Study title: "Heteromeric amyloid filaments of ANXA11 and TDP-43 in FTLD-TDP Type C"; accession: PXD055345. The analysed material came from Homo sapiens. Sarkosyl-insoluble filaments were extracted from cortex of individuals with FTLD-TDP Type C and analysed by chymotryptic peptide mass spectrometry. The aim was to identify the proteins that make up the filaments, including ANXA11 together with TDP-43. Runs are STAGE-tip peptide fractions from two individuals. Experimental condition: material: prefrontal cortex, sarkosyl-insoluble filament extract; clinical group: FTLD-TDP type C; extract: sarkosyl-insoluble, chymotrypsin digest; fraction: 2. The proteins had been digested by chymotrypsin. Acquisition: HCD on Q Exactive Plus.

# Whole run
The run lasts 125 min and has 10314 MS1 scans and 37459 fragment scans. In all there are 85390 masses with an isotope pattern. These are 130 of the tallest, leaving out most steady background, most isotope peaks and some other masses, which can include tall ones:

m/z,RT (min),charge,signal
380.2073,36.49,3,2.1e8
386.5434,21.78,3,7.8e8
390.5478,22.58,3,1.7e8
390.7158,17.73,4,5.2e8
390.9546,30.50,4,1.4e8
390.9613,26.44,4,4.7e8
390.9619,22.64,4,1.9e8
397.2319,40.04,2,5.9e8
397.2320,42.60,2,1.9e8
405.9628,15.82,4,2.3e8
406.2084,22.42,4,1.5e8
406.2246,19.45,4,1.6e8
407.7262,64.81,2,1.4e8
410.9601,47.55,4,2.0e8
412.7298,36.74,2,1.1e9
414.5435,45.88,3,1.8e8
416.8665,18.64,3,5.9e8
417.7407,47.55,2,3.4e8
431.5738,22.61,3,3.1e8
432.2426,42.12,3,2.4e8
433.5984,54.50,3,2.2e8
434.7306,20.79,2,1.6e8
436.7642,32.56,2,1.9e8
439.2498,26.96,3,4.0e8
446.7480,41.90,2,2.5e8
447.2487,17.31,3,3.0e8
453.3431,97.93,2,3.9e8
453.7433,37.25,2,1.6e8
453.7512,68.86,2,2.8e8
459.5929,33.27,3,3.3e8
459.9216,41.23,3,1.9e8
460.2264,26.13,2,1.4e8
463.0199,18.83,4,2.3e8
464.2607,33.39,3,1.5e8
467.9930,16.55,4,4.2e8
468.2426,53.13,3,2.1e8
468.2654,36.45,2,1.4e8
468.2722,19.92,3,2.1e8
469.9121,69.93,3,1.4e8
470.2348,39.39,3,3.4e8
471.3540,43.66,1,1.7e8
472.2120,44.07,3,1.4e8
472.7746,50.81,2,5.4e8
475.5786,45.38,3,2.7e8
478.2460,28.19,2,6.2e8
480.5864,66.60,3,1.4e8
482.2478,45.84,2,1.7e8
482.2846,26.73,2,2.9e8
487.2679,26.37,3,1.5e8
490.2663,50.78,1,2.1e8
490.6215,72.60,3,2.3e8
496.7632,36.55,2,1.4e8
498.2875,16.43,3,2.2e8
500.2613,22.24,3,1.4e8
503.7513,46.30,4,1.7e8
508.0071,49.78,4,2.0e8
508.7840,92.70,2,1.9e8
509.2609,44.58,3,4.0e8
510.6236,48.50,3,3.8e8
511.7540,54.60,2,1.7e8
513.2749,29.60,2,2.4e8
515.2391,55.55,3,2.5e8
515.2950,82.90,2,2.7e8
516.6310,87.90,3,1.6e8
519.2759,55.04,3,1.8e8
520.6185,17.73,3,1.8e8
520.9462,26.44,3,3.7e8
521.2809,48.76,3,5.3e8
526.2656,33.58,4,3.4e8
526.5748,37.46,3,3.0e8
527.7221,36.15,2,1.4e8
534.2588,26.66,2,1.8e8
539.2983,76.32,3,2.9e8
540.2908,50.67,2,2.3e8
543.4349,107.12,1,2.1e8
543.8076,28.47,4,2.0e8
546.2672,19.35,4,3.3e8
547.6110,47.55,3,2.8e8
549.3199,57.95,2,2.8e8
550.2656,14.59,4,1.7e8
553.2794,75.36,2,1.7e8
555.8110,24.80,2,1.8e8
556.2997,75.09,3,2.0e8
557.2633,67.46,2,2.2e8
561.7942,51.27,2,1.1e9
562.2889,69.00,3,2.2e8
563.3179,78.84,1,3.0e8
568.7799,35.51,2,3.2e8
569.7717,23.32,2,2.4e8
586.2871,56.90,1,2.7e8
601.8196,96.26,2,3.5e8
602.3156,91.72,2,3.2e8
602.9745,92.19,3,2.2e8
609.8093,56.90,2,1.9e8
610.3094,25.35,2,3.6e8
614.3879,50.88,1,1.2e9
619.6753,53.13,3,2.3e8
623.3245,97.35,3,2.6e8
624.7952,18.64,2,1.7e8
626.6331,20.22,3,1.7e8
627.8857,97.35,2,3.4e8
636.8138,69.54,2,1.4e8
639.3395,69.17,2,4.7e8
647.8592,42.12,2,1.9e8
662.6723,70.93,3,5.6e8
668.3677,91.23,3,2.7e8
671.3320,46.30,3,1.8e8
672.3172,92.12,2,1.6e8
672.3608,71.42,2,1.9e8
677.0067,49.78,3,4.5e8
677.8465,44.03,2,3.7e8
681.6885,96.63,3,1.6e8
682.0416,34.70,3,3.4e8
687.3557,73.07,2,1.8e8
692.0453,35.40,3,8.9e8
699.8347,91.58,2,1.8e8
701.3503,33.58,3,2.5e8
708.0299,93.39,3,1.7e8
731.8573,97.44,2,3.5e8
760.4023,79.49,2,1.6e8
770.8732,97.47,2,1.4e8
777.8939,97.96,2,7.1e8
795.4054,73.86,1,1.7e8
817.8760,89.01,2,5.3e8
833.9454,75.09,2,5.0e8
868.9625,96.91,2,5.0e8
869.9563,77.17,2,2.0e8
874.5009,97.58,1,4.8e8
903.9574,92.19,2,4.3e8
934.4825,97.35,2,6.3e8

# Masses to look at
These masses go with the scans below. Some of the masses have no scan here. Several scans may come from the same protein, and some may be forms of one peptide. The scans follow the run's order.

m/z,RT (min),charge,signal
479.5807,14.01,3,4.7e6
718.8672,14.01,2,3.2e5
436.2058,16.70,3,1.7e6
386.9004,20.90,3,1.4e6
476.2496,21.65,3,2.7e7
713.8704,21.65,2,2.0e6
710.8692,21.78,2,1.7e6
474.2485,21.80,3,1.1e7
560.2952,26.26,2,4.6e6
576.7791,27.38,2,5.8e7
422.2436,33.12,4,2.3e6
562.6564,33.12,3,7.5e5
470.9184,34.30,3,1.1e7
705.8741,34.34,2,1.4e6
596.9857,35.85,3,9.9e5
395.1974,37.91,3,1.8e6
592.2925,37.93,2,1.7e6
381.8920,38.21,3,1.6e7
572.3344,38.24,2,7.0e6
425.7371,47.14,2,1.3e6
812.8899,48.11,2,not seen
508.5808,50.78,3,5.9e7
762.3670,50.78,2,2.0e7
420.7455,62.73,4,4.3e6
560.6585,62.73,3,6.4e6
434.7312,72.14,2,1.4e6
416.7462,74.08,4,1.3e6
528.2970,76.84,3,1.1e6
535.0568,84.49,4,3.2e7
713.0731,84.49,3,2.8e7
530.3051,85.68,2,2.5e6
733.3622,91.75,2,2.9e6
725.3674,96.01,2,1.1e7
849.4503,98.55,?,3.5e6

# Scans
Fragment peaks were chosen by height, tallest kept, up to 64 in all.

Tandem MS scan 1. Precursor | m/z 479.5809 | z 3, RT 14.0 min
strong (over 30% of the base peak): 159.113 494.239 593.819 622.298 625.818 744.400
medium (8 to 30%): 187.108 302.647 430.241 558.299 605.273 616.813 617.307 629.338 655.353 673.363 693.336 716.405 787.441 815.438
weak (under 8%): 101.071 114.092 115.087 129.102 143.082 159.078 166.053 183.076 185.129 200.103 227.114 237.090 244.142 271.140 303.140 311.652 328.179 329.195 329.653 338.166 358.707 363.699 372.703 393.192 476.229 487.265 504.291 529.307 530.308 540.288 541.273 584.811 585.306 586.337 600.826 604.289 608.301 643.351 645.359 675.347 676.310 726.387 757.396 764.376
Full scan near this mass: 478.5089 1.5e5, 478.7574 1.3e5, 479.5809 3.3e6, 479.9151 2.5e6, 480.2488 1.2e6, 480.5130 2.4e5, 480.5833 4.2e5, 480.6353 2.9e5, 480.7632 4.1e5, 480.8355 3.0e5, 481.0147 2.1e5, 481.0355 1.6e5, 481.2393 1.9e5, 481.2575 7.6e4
Top candidate: SVSRVGSAAQTRAM[+15.9949]
Confidence: 0.99
Fragment matches: {"immonium Q": 101.071, "internal-AA-CO": 115.087, "internal-AA": 143.082, "internal-SA": 159.078, "a2": 159.113, "y1": 166.053, "b2": 187.108, "internal-AQ": 200.103, "y2": 237.090, "internal-SR": 244.142, "internal-AAQ": 271.140, "y5-H2O++": 302.647, "y5-NH3++": 303.140, "y5++": 311.652, "b7-H2O++": 328.179, "y3-CH4SO": 329.195, "y6-H2O++": 338.166, "b8-H2O++": 363.699, "b8++": 372.703, "y3": 393.192, "b4": 430.241, "y4-H2O": 476.229, "y4": 494.239, "b5": 529.307, "y5-CH4SO": 558.299, "b6": 586.337, "y12-CH4SO++": 593.819, "b12++": 600.826, "y5-H2O": 604.289, "y5-NH3": 605.273, "y12-H2O++": 616.813, "y12-NH3++": 617.307, "y5": 622.298, "y12++": 625.818, "y6-CH4SO": 629.338, "y13-CH4SO++": 643.351, "b7-H2O": 655.353, "b7": 673.363, "y13++": 675.347, "y6-NH3": 676.310, "y6": 693.336, "a8": 716.405, "b8-H2O": 726.387, "b8": 744.400, "y7": 764.376, "a9": 787.441, "b9": 815.438}

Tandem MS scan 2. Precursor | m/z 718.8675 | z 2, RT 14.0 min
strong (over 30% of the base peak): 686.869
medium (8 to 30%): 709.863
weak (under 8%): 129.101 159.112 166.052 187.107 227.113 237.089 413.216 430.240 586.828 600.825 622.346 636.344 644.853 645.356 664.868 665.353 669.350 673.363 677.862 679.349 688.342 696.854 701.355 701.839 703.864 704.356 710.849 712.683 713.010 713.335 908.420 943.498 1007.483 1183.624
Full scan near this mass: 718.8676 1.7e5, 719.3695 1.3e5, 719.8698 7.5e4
Same neutral mass as scan 1, at another charge and at about the same time. The peaks in common include that scan's b2, b4, b7, b12++, y1 and y2.
Top candidate: SVSRVGSAAQTRAM[+15.9949]
Confidence: 0.99
Fragment matches: {"a2": 159.112, "y1": 166.052, "b2": 187.107, "y2": 237.089, "b4-NH3": 413.216, "b4": 430.240, "b12++": 600.825, "b13++": 636.344, "b7": 673.363, "parent-CH4SO++": 686.869, "parent-H2O++": 709.863, "y9": 908.420, "b10": 943.498, "y10": 1007.483, "b12-NH3": 1183.624}

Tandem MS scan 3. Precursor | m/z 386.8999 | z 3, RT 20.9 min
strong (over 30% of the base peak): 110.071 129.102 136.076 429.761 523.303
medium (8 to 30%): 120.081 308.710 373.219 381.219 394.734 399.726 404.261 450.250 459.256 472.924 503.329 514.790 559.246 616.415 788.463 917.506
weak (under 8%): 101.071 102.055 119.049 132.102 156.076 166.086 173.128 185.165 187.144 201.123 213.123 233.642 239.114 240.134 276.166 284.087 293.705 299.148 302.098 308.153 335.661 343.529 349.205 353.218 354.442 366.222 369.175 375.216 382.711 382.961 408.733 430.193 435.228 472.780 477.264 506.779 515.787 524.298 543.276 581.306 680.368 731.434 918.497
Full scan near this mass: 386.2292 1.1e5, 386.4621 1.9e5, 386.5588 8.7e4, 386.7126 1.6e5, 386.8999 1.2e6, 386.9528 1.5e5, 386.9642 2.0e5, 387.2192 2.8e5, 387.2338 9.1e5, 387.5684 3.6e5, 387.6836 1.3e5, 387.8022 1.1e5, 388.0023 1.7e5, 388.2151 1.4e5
Top candidate: IKEGDIVKRT
Confidence: 0.99
Fragment matches: {"y1-H2O": 102.055, "y2": 276.166, "internal-EGD-H2O": 284.087, "internal-EGD": 302.098, "y5++": 308.710, "y9+++": 349.205, "b3-H2O": 353.218, "y6++": 366.222, "parent-NH3+++": 381.219, "y7++": 394.734, "y3": 404.261, "internal-KEGD": 430.193, "y8-H2O++": 450.250, "y8++": 459.256, "y4": 503.329, "y9-NH3++": 514.790, "y9++": 523.303, "b5": 543.276, "y5": 616.415, "y6": 731.434, "y7": 788.463, "y8": 917.506}

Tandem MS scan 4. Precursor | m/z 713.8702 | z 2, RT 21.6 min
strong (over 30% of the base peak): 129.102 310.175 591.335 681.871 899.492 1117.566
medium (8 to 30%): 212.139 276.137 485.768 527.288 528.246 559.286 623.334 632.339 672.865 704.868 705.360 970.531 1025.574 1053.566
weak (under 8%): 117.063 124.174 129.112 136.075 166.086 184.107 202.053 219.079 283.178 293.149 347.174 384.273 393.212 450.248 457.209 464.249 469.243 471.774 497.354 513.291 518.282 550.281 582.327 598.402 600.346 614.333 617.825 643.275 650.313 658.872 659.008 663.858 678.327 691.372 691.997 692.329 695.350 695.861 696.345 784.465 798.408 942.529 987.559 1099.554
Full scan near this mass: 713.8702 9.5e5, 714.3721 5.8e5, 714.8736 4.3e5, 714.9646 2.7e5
Top candidate: VKRLTDADAM[+15.9949]KY
Confidence: 0.98
Fragment matches: {"immonium R": 129.112, "immonium Y": 136.075, "y2-NH3": 293.149, "y2": 310.175, "internal-AM[+15.9949]K": 347.174, "b3": 384.273, "y3-CH4SO": 393.212, "b8++": 450.248, "y3": 457.209, "y4-CH4SO": 464.249, "b9++": 485.768, "b4": 497.354, "y4": 528.246, "b10-H2O++": 550.281, "b10++": 559.286, "b5": 598.402, "b11-H2O++": 614.333, "b11++": 623.334, "y5": 643.275, "y6-CH4SO": 650.313, "parent-CH4SO++": 681.871, "parent-H2O++": 704.868, "parent-NH3++": 705.360, "b7": 784.465, "b8": 899.492, "a9": 942.529, "b9": 970.531, "b10-CH4SO": 1053.566, "b10-H2O": 1099.554, "b10": 1117.566}

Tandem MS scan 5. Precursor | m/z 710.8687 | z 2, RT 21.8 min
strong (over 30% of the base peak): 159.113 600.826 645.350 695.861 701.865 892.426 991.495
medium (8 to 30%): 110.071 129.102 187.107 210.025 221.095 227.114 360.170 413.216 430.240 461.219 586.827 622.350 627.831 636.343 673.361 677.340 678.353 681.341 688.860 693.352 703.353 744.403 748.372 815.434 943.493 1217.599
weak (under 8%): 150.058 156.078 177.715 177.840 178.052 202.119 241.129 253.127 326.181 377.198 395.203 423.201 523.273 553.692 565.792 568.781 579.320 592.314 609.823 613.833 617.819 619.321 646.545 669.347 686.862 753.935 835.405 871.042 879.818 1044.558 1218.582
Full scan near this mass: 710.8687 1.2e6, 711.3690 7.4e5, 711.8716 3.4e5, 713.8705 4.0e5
Compared with scan 2, the neutral mass is about 16.00 Da lighter. Shared peaks include that scan's b2, b4, b7, b10, b12++ and b13++. Shifted by that mass: scan 2's y1 to 150.058, y2 to 221.095, y9 to 892.426, y10 to 991.495.
Top candidate: SVSRVGSAAQTRAM
Confidence: 0.99
Fragment matches: {"y1": 150.058, "a2": 159.113, "b2": 187.107, "y2": 221.095, "y3-NH3": 360.170, "y3": 377.198, "b4-NH3": 413.216, "b4": 430.240, "y4-NH3": 461.219, "y11-NH3++": 565.792, "b12-NH3++": 592.314, "b12++": 600.826, "y12++": 617.819, "b13-NH3++": 627.831, "b13++": 636.343, "b7": 673.361, "y6": 677.340, "parent-H2O++": 701.865, "b8": 744.403, "y7": 748.372, "b9": 815.434, "y8": 835.405, "y9": 892.426, "b10": 943.493, "y10": 991.495, "y12-NH3": 1217.599}

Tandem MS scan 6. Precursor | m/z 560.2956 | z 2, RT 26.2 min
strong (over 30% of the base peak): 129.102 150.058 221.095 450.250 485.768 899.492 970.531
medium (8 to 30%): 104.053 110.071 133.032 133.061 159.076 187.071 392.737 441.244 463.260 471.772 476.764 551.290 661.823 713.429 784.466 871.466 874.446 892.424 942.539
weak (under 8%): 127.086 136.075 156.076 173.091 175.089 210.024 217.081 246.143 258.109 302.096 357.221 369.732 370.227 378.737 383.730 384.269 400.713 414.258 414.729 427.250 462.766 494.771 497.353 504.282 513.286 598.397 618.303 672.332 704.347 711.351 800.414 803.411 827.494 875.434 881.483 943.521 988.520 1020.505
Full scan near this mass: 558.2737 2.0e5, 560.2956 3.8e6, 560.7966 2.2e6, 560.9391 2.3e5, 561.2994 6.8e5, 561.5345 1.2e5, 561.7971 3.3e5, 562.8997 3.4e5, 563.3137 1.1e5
Against scan 4, this peptide measures about 307.15 Da lighter. The peaks in common include that scan's b3, b4, b5, b7, b8, b8++, b9 and b9++. Moved by the same mass: that scan's y3 to 150.058 (y1 here), y4 to 221.095 (y2 here).
Top candidate: VKRLTDADAM
Confidence: 0.99
Fragment matches: {"immonium M": 104.053, "y1": 150.058, "internal-DA-CO": 159.076, "internal-DA": 187.071, "internal-TD": 217.081, "y2": 221.095, "internal-ADA": 258.109, "internal-DAD": 302.096, "b6++": 357.221, "b7-H2O++": 383.730, "b3": 384.269, "b7++": 392.737, "b8-H2O++": 441.244, "b8++": 450.250, "b9-H2O++": 476.764, "b9++": 485.768, "b4": 497.353, "parent-H2O++": 551.290, "b5": 598.397, "b6": 713.429, "b7": 784.466, "b8-H2O": 881.483, "y8": 892.424, "b8": 899.492, "a9": 942.539, "b9": 970.531, "y9": 1020.505}

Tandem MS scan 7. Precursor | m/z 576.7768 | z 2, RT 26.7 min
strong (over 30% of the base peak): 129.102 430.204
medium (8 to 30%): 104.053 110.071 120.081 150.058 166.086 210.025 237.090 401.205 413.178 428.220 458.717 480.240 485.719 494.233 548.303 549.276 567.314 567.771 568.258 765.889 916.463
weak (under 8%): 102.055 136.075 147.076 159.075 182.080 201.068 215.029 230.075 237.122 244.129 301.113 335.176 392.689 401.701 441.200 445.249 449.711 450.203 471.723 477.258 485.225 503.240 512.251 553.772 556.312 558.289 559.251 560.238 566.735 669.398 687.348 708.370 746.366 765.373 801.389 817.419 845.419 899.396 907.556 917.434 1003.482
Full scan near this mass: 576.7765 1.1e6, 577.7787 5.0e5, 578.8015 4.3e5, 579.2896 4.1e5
Top candidate: ERAAKMNDAF
Confidence: 0.99
Fragment matches: {"a1": 102.055, "immonium M": 104.053, "immonium F": 120.081, "y1": 166.086, "y2": 237.122, "internal-NDA": 301.113, "b6-H2O++": 335.176, "b7-NH3++": 392.689, "b7++": 401.205, "b4": 428.220, "b8-H2O++": 449.711, "b8-NH3++": 450.203, "b8++": 458.717, "b9-H2O++": 485.225, "b9-NH3++": 485.719, "b9++": 494.233, "y9-H2O++": 503.240, "y9++": 512.251, "b5": 556.312, "parent-H2O++": 567.771, "parent-NH3++": 568.258, "b6": 687.348, "b7": 801.389, "b8-NH3": 899.396}

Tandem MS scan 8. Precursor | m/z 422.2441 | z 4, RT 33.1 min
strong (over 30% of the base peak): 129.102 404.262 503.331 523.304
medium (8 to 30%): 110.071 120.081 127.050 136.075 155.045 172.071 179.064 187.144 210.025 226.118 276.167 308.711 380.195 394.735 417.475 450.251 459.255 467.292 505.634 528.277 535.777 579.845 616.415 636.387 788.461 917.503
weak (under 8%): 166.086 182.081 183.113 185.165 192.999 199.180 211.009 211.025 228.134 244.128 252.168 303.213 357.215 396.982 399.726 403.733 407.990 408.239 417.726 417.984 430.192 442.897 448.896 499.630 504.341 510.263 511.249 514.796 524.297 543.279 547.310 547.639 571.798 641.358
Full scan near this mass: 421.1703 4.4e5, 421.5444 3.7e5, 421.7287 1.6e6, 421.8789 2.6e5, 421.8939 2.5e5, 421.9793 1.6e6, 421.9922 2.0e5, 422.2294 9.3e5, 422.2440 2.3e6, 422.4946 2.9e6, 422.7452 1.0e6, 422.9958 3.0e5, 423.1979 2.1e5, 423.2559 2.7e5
Relative to scan 3, this peptide measures about 527.27 Da heavier. The peaks in common include scan 3's y4, y5, y5++, y7, y7++, y8, y8++ and y9++.
Top candidate: GNDKLIKEGDIVKRT
Confidence: 0.99
Fragment matches: {"b2-NH3": 155.045, "b2": 172.071, "internal-DK": 244.128, "y4++": 252.168, "y2": 276.167, "y5++": 308.711, "y6-H2O++": 357.215, "y7++": 394.735, "y3": 404.262, "y14++++": 407.990, "y14++++ isotope": 408.239, "parent-NH3++++": 417.984, "internal-KEGD": 430.192, "y8-H2O++": 450.251, "y8++": 459.255, "y12+++": 467.292, "y4": 503.331, "y13+++": 505.634, "b5-H2O": 510.263, "b5-NH3": 511.249, "y9++": 523.304, "b5": 528.277, "b10++": 535.777, "y10++": 579.845, "y5": 616.415, "y11++": 636.387, "b6": 641.358, "y7": 788.461, "y8": 917.503}

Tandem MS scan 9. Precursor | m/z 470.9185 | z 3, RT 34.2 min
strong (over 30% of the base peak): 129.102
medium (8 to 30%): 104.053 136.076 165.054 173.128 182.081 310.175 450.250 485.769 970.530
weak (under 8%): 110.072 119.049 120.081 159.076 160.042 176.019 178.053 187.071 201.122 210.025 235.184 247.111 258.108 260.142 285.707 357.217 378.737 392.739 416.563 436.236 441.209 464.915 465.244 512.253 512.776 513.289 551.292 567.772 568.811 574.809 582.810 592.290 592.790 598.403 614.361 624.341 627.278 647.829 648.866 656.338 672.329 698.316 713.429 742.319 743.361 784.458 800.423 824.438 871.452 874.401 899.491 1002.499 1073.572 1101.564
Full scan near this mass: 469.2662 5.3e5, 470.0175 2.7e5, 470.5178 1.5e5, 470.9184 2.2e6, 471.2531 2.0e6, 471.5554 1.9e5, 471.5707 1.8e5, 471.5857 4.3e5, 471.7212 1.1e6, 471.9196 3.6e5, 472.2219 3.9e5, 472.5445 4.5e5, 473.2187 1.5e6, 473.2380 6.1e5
Compared with scan 4, the neutral mass is about 15.99 Da lighter. Recurring here: that scan's b5, b8, b8++, b9, b9++ and y2. Shifted by that mass, divided by the ion's charge: that scan's b10 to 1101.564, b10++ to 551.292, y4 to 512.253, y5 to 627.278.
Top candidate: VKRLTDADAMKY
Confidence: 0.99
Fragment matches: {"immonium M": 104.053, "immonium Y": 136.076, "internal-DA-CO": 159.076, "y1": 182.081, "internal-DA": 187.071, "internal-ADA": 258.108, "internal-MK": 260.142, "y2": 310.175, "b6++": 357.217, "b7++": 392.739, "b8++": 450.250, "parent-H2O+++": 464.915, "parent-NH3+++": 465.244, "b9++": 485.769, "y4": 512.253, "b10++": 551.292, "y10++": 592.290, "y10++ isotope": 592.790, "b5": 598.403, "y5": 627.278, "y11-NH3++": 647.829, "y11++": 656.338, "y6": 698.316, "b6": 713.429, "b8": 899.491, "b9": 970.530, "a10": 1073.572, "b10": 1101.564}

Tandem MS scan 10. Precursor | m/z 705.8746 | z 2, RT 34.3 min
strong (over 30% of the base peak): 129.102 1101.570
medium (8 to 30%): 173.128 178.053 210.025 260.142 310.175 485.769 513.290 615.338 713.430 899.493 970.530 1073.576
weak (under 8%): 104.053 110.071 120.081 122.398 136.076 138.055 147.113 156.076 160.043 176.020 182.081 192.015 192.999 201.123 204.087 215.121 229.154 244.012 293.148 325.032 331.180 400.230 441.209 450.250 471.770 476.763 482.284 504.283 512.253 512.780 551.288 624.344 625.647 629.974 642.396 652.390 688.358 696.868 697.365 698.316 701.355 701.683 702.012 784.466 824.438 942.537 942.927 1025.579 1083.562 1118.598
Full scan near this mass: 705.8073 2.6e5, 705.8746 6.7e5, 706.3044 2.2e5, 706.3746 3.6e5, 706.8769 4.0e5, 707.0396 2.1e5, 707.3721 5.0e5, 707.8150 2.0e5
Same neutral mass as scan 9, at another charge and at about the same time. Shared peaks include that scan's b9, b9++, b10, b10++, y1, y2, y4 and y6.
Top candidate: VKRLTDADAMKY
Confidence: 0.95
Fragment matches: {"immonium M": 104.053, "immonium Y": 136.076, "y1": 182.081, "internal-MK": 260.142, "y2-NH3": 293.148, "y2": 310.175, "internal-AMK": 331.180, "b8++": 450.250, "b9-H2O++": 476.763, "b9++": 485.769, "y4": 512.253, "b10++": 551.288, "b11++": 615.338, "parent-H2O++": 696.868, "parent-NH3++": 697.365, "y6": 698.316, "b6": 713.430, "b7": 784.466, "b8": 899.493, "a9": 942.537, "b9": 970.530, "a10": 1073.576, "b10-H2O": 1083.562, "b10": 1101.570}

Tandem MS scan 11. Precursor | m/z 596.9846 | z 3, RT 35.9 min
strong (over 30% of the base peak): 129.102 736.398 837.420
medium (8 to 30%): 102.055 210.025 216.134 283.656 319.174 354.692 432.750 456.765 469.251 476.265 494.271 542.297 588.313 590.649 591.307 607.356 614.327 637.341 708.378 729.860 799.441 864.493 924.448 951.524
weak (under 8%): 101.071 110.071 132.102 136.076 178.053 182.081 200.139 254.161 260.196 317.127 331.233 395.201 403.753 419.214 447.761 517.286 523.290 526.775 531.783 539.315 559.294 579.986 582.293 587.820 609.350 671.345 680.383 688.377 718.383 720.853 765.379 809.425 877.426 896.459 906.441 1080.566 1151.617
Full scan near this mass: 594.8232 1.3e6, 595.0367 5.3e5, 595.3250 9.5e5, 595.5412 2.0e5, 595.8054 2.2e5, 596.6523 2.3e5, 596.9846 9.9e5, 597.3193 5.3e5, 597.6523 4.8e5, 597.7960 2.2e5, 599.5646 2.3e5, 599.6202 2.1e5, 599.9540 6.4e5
Top candidate: GTIRADGKISEQSDAKL
Confidence: 0.90
Fragment matches: {"immonium Q": 101.071, "immonium E": 102.055, "y1": 132.102, "y2": 260.196, "y3": 331.233, "b9-H2O++": 447.761, "b9++": 456.765, "y11++": 588.313, "parent-NH3+++": 591.307, "b6": 614.327, "b7": 671.345, "b14-H2O++": 720.853, "b14++": 729.860, "b15++": 765.379, "b8": 799.441, "y8": 877.426}

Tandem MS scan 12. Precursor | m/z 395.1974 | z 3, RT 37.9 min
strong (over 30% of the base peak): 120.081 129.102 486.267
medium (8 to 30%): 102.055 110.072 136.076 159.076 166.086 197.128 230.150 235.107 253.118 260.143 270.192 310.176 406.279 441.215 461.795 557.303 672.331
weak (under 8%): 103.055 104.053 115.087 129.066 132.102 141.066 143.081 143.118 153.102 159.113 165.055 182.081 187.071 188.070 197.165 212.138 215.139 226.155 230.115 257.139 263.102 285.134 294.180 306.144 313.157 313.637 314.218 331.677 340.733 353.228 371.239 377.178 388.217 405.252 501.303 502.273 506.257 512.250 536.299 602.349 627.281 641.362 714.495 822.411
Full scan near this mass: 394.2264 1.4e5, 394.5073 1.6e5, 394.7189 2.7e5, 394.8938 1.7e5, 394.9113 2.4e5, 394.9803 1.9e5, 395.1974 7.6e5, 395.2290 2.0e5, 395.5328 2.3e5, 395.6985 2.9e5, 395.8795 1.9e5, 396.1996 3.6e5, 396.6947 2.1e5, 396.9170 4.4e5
Relative to scan 9, this peptide measures about 227.16 Da lighter. Shared peaks include scan 9's y1, y2, y4 and y5. Shifted by that mass: that scan's b5 to 371.239 (b3 here), b6 to 486.267 (b4 here), b8 to 672.331 (b6 here).
Top candidate: RLTDADAMKY
Confidence: 0.99
Fragment matches: {"immonium M": 104.053, "immonium Y": 136.076, "y1": 182.081, "b2": 270.192, "y2": 310.176, "b3-H2O": 353.228, "b3": 371.239, "y3": 441.215, "b4": 486.267, "y4": 512.250, "b5": 557.303, "y5": 627.281, "b6": 672.331}

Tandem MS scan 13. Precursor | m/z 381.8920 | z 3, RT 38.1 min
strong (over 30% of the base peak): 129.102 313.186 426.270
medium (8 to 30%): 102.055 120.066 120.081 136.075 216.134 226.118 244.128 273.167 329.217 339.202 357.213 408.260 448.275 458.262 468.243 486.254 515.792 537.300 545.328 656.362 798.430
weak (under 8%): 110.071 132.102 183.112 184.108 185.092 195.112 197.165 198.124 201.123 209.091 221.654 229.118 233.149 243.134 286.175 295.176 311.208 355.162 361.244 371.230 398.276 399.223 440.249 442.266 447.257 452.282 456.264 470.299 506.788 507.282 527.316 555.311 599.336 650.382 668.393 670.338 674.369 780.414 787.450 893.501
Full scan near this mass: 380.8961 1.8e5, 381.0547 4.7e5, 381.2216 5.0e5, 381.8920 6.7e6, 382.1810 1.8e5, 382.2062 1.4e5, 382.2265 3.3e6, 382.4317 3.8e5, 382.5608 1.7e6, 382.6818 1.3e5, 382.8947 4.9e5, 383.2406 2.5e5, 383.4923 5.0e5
Top candidate: LDKLEPSKIT
Confidence: 0.99
Fragment matches: {"y1-H2O": 102.055, "y1": 120.066, "a2": 201.123, "b2": 229.118, "y2": 233.149, "y5++": 273.167, "internal-PSK-H2O": 295.176, "internal-PSK": 313.186, "a3": 329.217, "b3-H2O": 339.202, "b3": 357.213, "y3": 361.244, "internal-KLE": 371.230, "internal-PSKI": 426.270, "b8-H2O++": 447.257, "y4": 448.275, "b4-H2O": 452.282, "b8++": 456.264, "b4": 470.299, "internal-DKLE": 486.254, "y9-H2O++": 506.788, "y9-NH3++": 507.282, "y9++": 515.792, "y5-H2O": 527.316, "y5": 545.328, "b5": 599.336, "y6-H2O": 656.362, "y6": 674.369, "y7": 787.450, "b8-H2O": 893.501}

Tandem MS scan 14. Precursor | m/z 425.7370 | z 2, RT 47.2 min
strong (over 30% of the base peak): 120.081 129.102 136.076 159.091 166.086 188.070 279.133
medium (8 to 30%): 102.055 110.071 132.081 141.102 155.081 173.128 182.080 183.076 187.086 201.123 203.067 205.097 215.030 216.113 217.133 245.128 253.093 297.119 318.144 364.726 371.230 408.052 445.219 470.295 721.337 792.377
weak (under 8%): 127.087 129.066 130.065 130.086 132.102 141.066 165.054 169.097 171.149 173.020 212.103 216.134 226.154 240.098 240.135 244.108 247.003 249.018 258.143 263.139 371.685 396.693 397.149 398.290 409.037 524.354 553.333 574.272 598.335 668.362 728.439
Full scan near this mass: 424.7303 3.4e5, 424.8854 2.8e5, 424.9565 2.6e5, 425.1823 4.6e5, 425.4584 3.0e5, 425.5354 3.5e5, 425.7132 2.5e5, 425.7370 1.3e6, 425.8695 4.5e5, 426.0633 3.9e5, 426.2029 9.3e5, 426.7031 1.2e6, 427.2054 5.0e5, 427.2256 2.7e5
Top candidate: KEIVTNF
Confidence: 0.60
Fragment matches: {"immonium E": 102.055, "immonium F": 120.081, "y1": 166.086, "b2-H2O": 240.135, "b2": 258.143, "b3": 371.230, "b4": 470.295, "b5-H2O": 553.333, "b6-NH3": 668.362}

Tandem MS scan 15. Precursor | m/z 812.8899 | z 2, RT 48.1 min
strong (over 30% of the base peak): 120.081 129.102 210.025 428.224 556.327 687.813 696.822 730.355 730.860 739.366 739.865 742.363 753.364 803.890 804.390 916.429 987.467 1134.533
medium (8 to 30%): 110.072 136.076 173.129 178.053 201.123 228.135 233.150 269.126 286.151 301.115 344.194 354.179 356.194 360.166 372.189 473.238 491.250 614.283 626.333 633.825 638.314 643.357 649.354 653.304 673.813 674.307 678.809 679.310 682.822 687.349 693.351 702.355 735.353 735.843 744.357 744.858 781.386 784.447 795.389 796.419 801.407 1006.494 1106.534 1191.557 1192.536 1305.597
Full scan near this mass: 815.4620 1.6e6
Compared with scan 7, the neutral mass is about 472.23 Da heavier. Shared peaks include that scan's b4 and b7. Shifted by that mass: scan 7's y1 to 638.314 (y7 here).
Top candidate: ERAAKMNDAFGGGSLT
Confidence: 0.99
Fragment matches: {"immonium F": 120.081, "internal-SL-CO": 173.129, "internal-SL": 201.123, "y2": 233.150, "b2-NH3": 269.126, "b2": 286.151, "internal-NDA": 301.115, "b4": 428.224, "y6-H2O": 473.238, "y6": 491.250, "b5": 556.327, "y7": 638.314, "b13++": 653.304, "b14-H2O++": 687.813, "b14++": 696.822, "y15-H2O++": 739.366, "y15-NH3++": 739.865, "b15-H2O++": 744.357, "b15-NH3++": 744.858, "b15++": 753.364, "b7": 801.407, "parent-H2O++": 803.890, "parent-H2O++ isotope": 804.390, "b8": 916.429, "b9": 987.467, "a10": 1106.534, "b10": 1134.533, "b11": 1191.557, "b13": 1305.597}

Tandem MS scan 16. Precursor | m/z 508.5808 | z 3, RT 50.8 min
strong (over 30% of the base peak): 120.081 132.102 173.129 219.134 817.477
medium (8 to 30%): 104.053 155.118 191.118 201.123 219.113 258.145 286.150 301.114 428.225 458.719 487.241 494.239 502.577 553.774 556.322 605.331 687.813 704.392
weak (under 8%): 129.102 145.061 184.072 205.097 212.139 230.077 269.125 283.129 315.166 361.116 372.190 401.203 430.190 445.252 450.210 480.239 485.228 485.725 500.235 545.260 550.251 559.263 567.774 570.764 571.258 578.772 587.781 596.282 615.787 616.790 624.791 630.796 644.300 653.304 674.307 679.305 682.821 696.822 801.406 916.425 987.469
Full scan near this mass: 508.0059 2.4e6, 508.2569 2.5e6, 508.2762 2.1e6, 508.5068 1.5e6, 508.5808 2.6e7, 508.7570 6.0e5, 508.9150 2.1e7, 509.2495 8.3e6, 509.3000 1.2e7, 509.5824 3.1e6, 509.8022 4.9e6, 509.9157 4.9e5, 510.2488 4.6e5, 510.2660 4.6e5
Against scan 15, the neutral mass is about 101.04 Da lighter. Shared peaks include that scan's b2, b4, b5, b7, b8, b9, b13++ and b14++. Shifted by that mass: scan 15's y2 to 132.102 (y1 here).
Top candidate: ERAAKMNDAFGGGSL
Confidence: 0.99
Fragment matches: {"immonium M": 104.053, "immonium F": 120.081, "y1": 132.102, "internal-GS": 145.061, "internal-AF-CO": 191.118, "y2-H2O": 201.123, "internal-FG": 205.097, "internal-AF": 219.113, "y2": 219.134, "internal-ND": 230.077, "y3-H2O": 258.145, "b2-NH3": 269.125, "b2": 286.150, "internal-NDA": 301.114, "y4-H2O": 315.166, "internal-MND": 361.116, "y5-H2O": 372.190, "b7++": 401.203, "b4": 428.225, "b8-NH3++": 450.210, "b8++": 458.719, "b9-H2O++": 485.228, "b9-NH3++": 485.725, "b9++": 494.239, "parent-H2O+++": 502.577, "b5": 556.322, "b10-NH3++": 559.263, "b10++": 567.774, "b11++": 596.282, "b12-H2O++": 615.787, "b12++": 624.791, "b13-H2O++": 644.300, "b13++": 653.304, "b14-H2O++": 687.813, "b14++": 696.822, "b7": 801.406, "b8": 916.425, "b9": 987.469}

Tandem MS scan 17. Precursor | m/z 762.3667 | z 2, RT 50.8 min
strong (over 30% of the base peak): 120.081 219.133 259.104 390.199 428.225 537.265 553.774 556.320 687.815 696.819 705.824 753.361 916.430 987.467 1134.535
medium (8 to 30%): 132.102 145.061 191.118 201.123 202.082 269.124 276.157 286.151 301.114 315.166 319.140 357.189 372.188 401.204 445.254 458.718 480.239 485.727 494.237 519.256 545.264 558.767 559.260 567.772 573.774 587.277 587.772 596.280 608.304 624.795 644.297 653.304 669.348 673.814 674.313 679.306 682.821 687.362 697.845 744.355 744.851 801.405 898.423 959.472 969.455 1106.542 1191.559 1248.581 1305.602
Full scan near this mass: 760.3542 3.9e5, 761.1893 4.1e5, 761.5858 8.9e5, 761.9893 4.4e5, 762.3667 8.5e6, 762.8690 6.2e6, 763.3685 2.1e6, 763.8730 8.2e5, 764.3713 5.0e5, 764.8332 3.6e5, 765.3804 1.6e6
The same neutral mass as scan 16, at another charge and at about the same time. Shared peaks include scan 16's b9++, b10++, b11++, b12++, b13++, b14++, y1 and y2.
Top candidate: ERAAKMNDAFGGGSL
Confidence: 0.99
Fragment matches: {"immonium F": 120.081, "y1": 132.102, "internal-GS": 145.061, "y2-H2O": 201.123, "internal-GGS": 202.082, "y2": 219.133, "internal-GGGS": 259.104, "b2-NH3": 269.124, "y3": 276.157, "b2": 286.151, "internal-NDA": 301.114, "y4-H2O": 315.166, "internal-FGGG": 319.140, "b3": 357.189, "y5-H2O": 372.188, "y5": 390.199, "b7++": 401.204, "b4": 428.225, "b8++": 458.718, "b9-NH3++": 485.727, "b9++": 494.237, "y6-H2O": 519.256, "y6": 537.265, "b5": 556.320, "b10-H2O++": 558.767, "b10-NH3++": 559.260, "b10++": 567.772, "b11-H2O++": 587.277, "b11-NH3++": 587.772, "b11++": 596.280, "y7": 608.304, "b12++": 624.795, "b13-H2O++": 644.297, "b13++": 653.304, "b6-H2O": 669.348, "b6": 687.362, "b14-H2O++": 687.815, "b14++": 696.819, "y14++": 697.845, "parent-H2O++": 753.361, "b7": 801.405, "b8-H2O": 898.423, "b8": 916.430, "a9": 959.472, "b9-H2O": 969.455, "b9": 987.467, "a10": 1106.542, "b10": 1134.535, "b11": 1191.559, "b12": 1248.581, "b13": 1305.602}

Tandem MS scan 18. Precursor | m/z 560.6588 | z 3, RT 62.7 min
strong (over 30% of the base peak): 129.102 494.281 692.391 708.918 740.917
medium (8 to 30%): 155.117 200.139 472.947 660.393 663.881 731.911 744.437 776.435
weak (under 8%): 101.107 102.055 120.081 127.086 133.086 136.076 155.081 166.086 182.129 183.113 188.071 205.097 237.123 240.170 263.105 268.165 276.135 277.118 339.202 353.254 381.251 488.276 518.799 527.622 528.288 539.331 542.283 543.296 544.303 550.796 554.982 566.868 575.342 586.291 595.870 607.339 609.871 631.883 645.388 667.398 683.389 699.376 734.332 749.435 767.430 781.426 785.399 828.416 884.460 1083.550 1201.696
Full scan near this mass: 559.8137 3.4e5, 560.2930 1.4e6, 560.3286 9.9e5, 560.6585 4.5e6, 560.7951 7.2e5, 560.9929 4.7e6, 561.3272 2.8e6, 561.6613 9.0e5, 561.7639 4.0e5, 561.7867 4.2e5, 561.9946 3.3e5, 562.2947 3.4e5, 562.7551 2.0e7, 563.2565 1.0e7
Top candidate: KAPGIIPRISVREPM[+15.9949]
Confidence: 0.95
Fragment matches: {"a1": 101.107, "immonium E": 102.055, "internal-PG-CO": 127.086, "internal-PG": 155.081, "b2-H2O": 182.129, "b2-NH3": 183.113, "b2": 200.139, "y2": 263.105, "internal-PGI": 268.165, "internal-APGI": 339.202, "internal-PGII": 381.251, "y13+++": 494.281, "y9-CH4SO++": 518.799, "y9-NH3++": 542.283, "y9++": 550.796, "parent-NH3+++": 554.982, "b11++": 566.868, "y10-CH4SO++": 575.342, "y10++": 607.339, "y11-CH4SO++": 631.883, "y12-CH4SO++": 660.393, "y11++": 663.881, "y12-H2O++": 683.389, "y12++": 692.391, "y13-CH4SO++": 708.918, "y13-H2O++": 731.911, "y13++": 740.917, "y14-CH4SO++": 744.437, "y14-H2O++": 767.430, "y14++": 776.435, "y9-NH3": 1083.550}

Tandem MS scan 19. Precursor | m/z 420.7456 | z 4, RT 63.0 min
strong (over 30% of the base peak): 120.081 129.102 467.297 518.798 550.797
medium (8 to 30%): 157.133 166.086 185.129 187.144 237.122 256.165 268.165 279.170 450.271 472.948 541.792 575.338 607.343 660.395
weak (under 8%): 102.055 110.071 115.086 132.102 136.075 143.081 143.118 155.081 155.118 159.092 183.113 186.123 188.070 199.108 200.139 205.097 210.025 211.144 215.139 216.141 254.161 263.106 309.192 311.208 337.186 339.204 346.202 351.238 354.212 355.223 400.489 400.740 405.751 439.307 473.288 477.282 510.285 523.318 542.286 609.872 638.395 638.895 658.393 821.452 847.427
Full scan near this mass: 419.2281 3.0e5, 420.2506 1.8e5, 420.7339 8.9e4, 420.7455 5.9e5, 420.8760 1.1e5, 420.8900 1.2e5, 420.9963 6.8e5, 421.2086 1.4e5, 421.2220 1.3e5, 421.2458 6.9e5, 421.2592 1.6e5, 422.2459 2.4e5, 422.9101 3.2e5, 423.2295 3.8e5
The same neutral mass as scan 18, at another charge and at about the same time. Shared peaks include that scan's b2, y2, y9++ and y10++.
Top candidate: KAPGIIPRISVREPM[+15.9949]
Confidence: 0.90
Fragment matches: {"immonium E": 102.055, "b2-NH3": 183.113, "y2-CH4SO": 199.108, "b2": 200.139, "y2": 263.106, "internal-PGI": 268.165, "b4-NH3": 337.186, "internal-APGI": 339.204, "b4": 354.212, "b5-NH3": 450.271, "b5": 467.297, "b13+++": 473.288, "y9-CH4SO++": 518.798, "y9-H2O++": 541.792, "y9-NH3++": 542.286, "y9++": 550.797, "y10-CH4SO++": 575.338, "y10++": 607.343, "y7": 847.427}

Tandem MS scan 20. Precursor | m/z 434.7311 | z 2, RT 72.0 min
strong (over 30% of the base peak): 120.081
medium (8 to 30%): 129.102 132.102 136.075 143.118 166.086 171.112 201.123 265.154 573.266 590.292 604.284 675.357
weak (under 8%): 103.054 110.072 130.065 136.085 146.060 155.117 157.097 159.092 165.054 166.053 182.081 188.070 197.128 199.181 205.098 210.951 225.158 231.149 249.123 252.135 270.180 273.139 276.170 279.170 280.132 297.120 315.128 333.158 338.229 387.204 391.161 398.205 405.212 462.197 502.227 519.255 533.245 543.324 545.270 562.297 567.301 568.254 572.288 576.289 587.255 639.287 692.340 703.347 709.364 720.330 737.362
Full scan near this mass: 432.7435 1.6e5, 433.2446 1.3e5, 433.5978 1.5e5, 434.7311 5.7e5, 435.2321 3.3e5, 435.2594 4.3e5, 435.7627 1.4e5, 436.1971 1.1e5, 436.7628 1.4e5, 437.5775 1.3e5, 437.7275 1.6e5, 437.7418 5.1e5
Top candidate: KFENAFL
Confidence: 0.99
Fragment matches: {"immonium F": 120.081, "y1": 132.102, "b2": 276.170, "y2": 279.170, "internal-ENA-H2O": 297.120, "internal-ENA": 315.128, "internal-NAF": 333.158, "b3-H2O": 387.204, "internal-FEN": 391.161, "b3": 405.212, "internal-FENA": 462.197, "b4-NH3": 502.227, "b4": 519.255, "a5": 562.297, "b5-NH3": 573.266, "b5": 590.292, "a6": 709.364, "b6-NH3": 720.330, "b6": 737.362}

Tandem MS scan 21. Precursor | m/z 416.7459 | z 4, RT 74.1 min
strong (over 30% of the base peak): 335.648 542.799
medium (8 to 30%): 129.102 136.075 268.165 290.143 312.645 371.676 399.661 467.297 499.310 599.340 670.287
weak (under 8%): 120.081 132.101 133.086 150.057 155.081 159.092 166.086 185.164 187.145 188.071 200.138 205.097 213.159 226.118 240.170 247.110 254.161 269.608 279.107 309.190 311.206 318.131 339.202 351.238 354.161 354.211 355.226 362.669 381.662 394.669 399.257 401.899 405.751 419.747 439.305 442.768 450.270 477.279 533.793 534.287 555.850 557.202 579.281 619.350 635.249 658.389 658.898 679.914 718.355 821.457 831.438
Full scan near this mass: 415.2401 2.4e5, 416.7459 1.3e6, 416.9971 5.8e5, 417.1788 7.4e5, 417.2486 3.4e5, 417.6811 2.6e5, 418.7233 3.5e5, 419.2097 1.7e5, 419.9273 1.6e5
Against scan 19, the neutral mass is about 16.00 Da lighter. Shared peaks include scan 19's b2, b4 and b5. Moved by the same mass, divided by the ion's charge: that scan's y2 to 247.110, y7 to 831.438, y9++ to 542.799, y10++ to 599.340.
Top candidate: KAPGIIPRISVREPM
Confidence: 0.99
Fragment matches: {"y1": 150.057, "b2": 200.138, "internal-APG": 226.118, "y2": 247.110, "internal-PGI": 268.165, "internal-APGI": 339.202, "b4": 354.211, "a5": 439.305, "b5-NH3": 450.270, "b5": 467.297, "y9-H2O++": 533.793, "y9-NH3++": 534.287, "y9++": 542.799, "y10++": 599.340, "y6": 718.355, "y7": 831.438}

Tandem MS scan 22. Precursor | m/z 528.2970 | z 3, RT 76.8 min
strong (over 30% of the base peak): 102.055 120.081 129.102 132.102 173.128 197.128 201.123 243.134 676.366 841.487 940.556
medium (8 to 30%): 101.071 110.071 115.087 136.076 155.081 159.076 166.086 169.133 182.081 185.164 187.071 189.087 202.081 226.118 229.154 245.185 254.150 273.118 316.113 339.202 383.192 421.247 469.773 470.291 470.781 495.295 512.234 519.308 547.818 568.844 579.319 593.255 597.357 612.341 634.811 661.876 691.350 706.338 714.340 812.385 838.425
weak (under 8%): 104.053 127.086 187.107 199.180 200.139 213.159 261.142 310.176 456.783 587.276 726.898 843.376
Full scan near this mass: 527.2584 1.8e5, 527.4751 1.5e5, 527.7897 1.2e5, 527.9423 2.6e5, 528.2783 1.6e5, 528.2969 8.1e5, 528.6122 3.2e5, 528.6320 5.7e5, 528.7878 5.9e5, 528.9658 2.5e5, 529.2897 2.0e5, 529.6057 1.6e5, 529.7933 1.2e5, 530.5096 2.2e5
Top candidate: KRTGAIVDVPVGEEL
Confidence: 0.99
Fragment matches: {"immonium E": 102.055, "y1": 132.102, "y2-H2O": 243.134, "internal-PVG": 254.150, "y2": 261.142, "internal-GEE": 316.113, "internal-PVGE": 383.192, "b8++": 421.247, "b9++": 470.781, "internal-PVGEE": 512.234, "b10++": 519.308, "b11++": 568.844, "b12++": 597.357, "b13++": 661.876, "b8": 841.487, "b9": 940.556}

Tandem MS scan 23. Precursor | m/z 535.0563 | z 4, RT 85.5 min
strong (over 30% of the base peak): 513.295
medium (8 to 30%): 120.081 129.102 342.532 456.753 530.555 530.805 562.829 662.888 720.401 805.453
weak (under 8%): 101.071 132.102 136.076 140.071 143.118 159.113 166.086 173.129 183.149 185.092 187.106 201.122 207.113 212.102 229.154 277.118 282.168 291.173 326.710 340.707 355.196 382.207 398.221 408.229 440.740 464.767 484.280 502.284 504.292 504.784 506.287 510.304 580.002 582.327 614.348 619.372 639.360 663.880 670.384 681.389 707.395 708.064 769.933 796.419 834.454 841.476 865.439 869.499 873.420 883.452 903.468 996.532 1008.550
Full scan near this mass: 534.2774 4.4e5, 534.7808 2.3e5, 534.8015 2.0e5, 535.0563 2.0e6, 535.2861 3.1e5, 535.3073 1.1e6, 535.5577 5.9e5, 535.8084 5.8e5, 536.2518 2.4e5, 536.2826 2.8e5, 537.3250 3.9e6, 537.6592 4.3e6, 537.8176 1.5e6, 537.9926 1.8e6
Top candidate: QTGIKAVDSLVPIGRGQREL
Confidence: 0.99
Fragment matches: {"a1": 101.071, "y1": 132.102, "internal-SL-CO": 173.129, "internal-SL": 201.122, "b2-H2O": 212.102, "b6-H2O++": 291.173, "b7-H2O++": 340.707, "y9+++": 342.532, "b4-H2O": 382.207, "b8-H2O++": 398.221, "y7++": 408.229, "y8++": 464.767, "y9-H2O++": 504.292, "y9-NH3++": 504.784, "b5-H2O": 510.304, "y9++": 513.295, "parent-H2O++++": 530.555, "parent-NH3++++": 530.805, "y10++": 562.829, "y16+++": 580.002, "b6-NH3": 582.327, "y11++": 619.372, "y12++": 662.888, "y19+++": 670.384, "b7-NH3": 681.389, "y13++": 720.401, "y14++": 769.933, "b8-NH3": 796.419, "y15++": 805.453, "y16++": 869.499, "b9-NH3": 883.452, "b10-NH3": 996.532, "y9-NH3": 1008.550}

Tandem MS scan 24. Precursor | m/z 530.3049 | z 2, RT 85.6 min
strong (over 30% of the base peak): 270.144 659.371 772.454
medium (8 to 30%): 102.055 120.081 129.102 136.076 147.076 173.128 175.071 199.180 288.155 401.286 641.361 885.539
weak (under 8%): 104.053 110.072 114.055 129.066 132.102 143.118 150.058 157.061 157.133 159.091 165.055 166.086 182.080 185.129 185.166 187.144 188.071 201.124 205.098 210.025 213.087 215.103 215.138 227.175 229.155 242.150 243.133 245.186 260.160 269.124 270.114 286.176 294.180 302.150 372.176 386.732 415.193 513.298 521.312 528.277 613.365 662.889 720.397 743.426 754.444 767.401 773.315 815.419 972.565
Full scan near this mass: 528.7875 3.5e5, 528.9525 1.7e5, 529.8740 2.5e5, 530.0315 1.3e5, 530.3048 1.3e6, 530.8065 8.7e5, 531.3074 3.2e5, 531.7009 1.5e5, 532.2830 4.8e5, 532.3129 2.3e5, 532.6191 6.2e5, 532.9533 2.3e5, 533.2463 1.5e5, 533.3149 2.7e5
Top candidate: SSILEERIL
Confidence: 0.99
Fragment matches: {"immonium E": 102.055, "y1": 132.102, "a2": 147.076, "b2-H2O": 157.061, "internal-SI-CO": 173.128, "b2": 175.071, "internal-SI": 201.124, "internal-LE-CO": 215.138, "y2-H2O": 227.175, "internal-LE": 243.133, "y2": 245.186, "a3": 260.160, "b3-H2O": 270.144, "b3": 288.155, "internal-LEE": 372.176, "y6++": 386.732, "y3": 401.286, "internal-EER": 415.193, "y4-NH3": 513.298, "internal-LEER": 528.277, "y5-H2O": 641.361, "y5": 659.371, "y6-H2O": 754.444, "y6": 772.454, "b7": 815.419, "y7": 885.539, "y8": 972.565}

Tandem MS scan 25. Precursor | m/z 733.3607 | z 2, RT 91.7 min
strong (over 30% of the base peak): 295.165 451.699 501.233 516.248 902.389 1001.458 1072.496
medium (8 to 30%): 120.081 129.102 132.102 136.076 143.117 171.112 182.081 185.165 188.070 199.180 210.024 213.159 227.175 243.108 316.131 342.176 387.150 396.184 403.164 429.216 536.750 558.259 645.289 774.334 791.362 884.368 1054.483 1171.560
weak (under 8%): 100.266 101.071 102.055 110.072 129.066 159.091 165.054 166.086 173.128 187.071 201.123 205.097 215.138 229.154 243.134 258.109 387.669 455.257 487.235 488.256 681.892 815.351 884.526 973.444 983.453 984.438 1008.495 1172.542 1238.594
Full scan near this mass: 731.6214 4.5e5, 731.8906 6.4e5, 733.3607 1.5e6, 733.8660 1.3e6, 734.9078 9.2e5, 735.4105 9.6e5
Top candidate: SPM[+15.9949]AIEEQVAVIY
Confidence: 0.90
Fragment matches: {"immonium Q": 101.071, "immonium E": 102.055, "immonium Y": 136.076, "internal-VA-CO": 143.117, "internal-VA": 171.112, "y1": 182.081, "internal-VI-CO": 185.165, "internal-VI": 213.159, "internal-IE-CO": 215.138, "internal-IE": 243.134, "internal-EQ": 258.109, "y2": 295.165, "internal-PM[+15.9949]A": 316.131, "internal-EEQ": 387.150, "b4": 403.164, "internal-PM[+15.9949]AI": 429.216, "a5": 488.256, "b5": 516.248, "internal-PM[+15.9949]AIE": 558.259, "b6": 645.289, "b7": 774.334, "b8": 902.389, "b9-H2O": 983.453, "b9-NH3": 984.438, "b9": 1001.458, "b10-CH4SO": 1008.495, "b10-H2O": 1054.483, "b10": 1072.496, "b11": 1171.560}

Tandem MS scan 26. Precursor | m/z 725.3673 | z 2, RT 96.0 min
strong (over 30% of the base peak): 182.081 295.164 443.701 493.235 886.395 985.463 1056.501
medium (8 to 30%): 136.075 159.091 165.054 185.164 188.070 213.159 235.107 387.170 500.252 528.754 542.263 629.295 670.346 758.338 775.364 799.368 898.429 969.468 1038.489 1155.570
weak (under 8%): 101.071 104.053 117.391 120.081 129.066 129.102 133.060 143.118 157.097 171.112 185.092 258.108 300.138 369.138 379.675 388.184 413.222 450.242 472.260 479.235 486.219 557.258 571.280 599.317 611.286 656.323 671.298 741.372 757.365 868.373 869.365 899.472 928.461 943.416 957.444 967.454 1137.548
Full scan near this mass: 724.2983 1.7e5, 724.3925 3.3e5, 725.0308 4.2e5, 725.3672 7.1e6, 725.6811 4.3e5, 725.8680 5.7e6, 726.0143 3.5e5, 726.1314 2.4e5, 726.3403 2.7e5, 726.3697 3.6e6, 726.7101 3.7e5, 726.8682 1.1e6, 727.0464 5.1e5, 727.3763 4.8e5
Against scan 25, this peptide measures about 15.99 Da lighter. Recurring here: scan 25's y1 and y2. Moved by the same mass: that scan's b4 to 387.170, b5 to 500.252, b6 to 629.295, b7 to 758.338, b8 to 886.395.
Top candidate: SPMAIEEQVAVIY
Confidence: 0.98
Fragment matches: {"immonium Q": 101.071, "immonium M": 104.053, "immonium Y": 136.075, "internal-VA-CO": 143.118, "a2": 157.097, "internal-VA": 171.112, "y1": 182.081, "b2": 185.092, "internal-VI-CO": 185.164, "internal-VI": 213.159, "internal-EQ": 258.108, "y2": 295.164, "internal-PMA": 300.138, "b4": 387.170, "internal-PMAI": 413.222, "a5": 472.260, "internal-EEQV": 486.219, "b5": 500.252, "internal-PMAIE": 542.263, "b6-H2O": 611.286, "b6": 629.295, "b7": 758.338, "b8-NH3": 869.365, "b8": 886.395, "b9-H2O": 967.454, "b9": 985.463, "b10-H2O": 1038.489, "b10": 1056.501, "b11": 1155.570}

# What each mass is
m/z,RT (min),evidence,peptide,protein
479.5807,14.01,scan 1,SVSRVGSAAQTRAM[+15.9949],ATP5F1A
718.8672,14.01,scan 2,SVSRVGSAAQTRAM[+15.9949],ATP5F1A
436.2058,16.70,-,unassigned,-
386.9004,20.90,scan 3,IKEGDIVKRT,ATP5F1A
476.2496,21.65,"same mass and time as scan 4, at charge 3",VKRLTDADAM[+15.9949]KY,ATP5F1A
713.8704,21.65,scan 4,VKRLTDADAM[+15.9949]KY,ATP5F1A
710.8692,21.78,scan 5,SVSRVGSAAQTRAM,ATP5F1A
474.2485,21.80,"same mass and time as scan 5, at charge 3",SVSRVGSAAQTRAM,ATP5F1A
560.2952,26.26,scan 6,VKRLTDADAM,ATP5F1A
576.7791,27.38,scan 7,ERAAKMNDAF,ATP5F1A
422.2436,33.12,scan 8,GNDKLIKEGDIVKRT,ATP5F1A
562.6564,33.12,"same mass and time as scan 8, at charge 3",GNDKLIKEGDIVKRT,ATP5F1A
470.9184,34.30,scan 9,VKRLTDADAMKY,ATP5F1A
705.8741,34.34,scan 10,VKRLTDADAMKY,ATP5F1A
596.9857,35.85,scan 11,GTIRADGKISEQSDAKL,ATP5F1A
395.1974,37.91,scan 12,RLTDADAMKY,ATP5F1A
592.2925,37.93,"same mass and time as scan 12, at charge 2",RLTDADAMKY,ATP5F1A
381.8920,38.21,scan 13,LDKLEPSKIT,ATP5F1A
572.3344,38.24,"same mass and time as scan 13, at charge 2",LDKLEPSKIT,ATP5F1A
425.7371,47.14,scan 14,KEIVTNF (uncertain),"ATP5F1A, if the peptide is right"
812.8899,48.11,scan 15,ERAAKMNDAFGGGSLT,ATP5F1A
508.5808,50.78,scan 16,ERAAKMNDAFGGGSL,ATP5F1A
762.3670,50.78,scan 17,ERAAKMNDAFGGGSL,ATP5F1A
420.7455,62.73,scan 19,KAPGIIPRISVREPM[+15.9949],ATP5F1A
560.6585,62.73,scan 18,KAPGIIPRISVREPM[+15.9949],ATP5F1A
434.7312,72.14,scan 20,KFENAFL,ATP5F1A
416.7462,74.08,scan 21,KAPGIIPRISVREPM,ATP5F1A
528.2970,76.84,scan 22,KRTGAIVDVPVGEEL,ATP5F1A
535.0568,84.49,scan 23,QTGIKAVDSLVPIGRGQREL,ATP5F1A
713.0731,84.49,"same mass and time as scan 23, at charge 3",QTGIKAVDSLVPIGRGQREL,ATP5F1A
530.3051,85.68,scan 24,SSILEERIL,ATP5F1A
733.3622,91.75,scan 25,SPM[+15.9949]AIEEQVAVIY,ATP5F1A
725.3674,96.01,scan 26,SPMAIEEQVAVIY,ATP5F1A
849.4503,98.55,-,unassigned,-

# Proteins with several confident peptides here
- Scans 1, 2, 3, 4, 5, 6, 7, 8, 9, 10, 11, 12, 13, 15, 16, 17, 18, 19, 20, 21, 22, 23, 24, 25 and 26: 17 peptides of ATP synthase F(1) complex subunit alpha, mitochondrial (ATP5F1A, P25705). These scans cover residues 52-60, 120-146, 175-209, 260-271, 350-365, 413-426, 477-489, 496-512 and 524-540 of its 553 residues. Scan 14 may belong here too.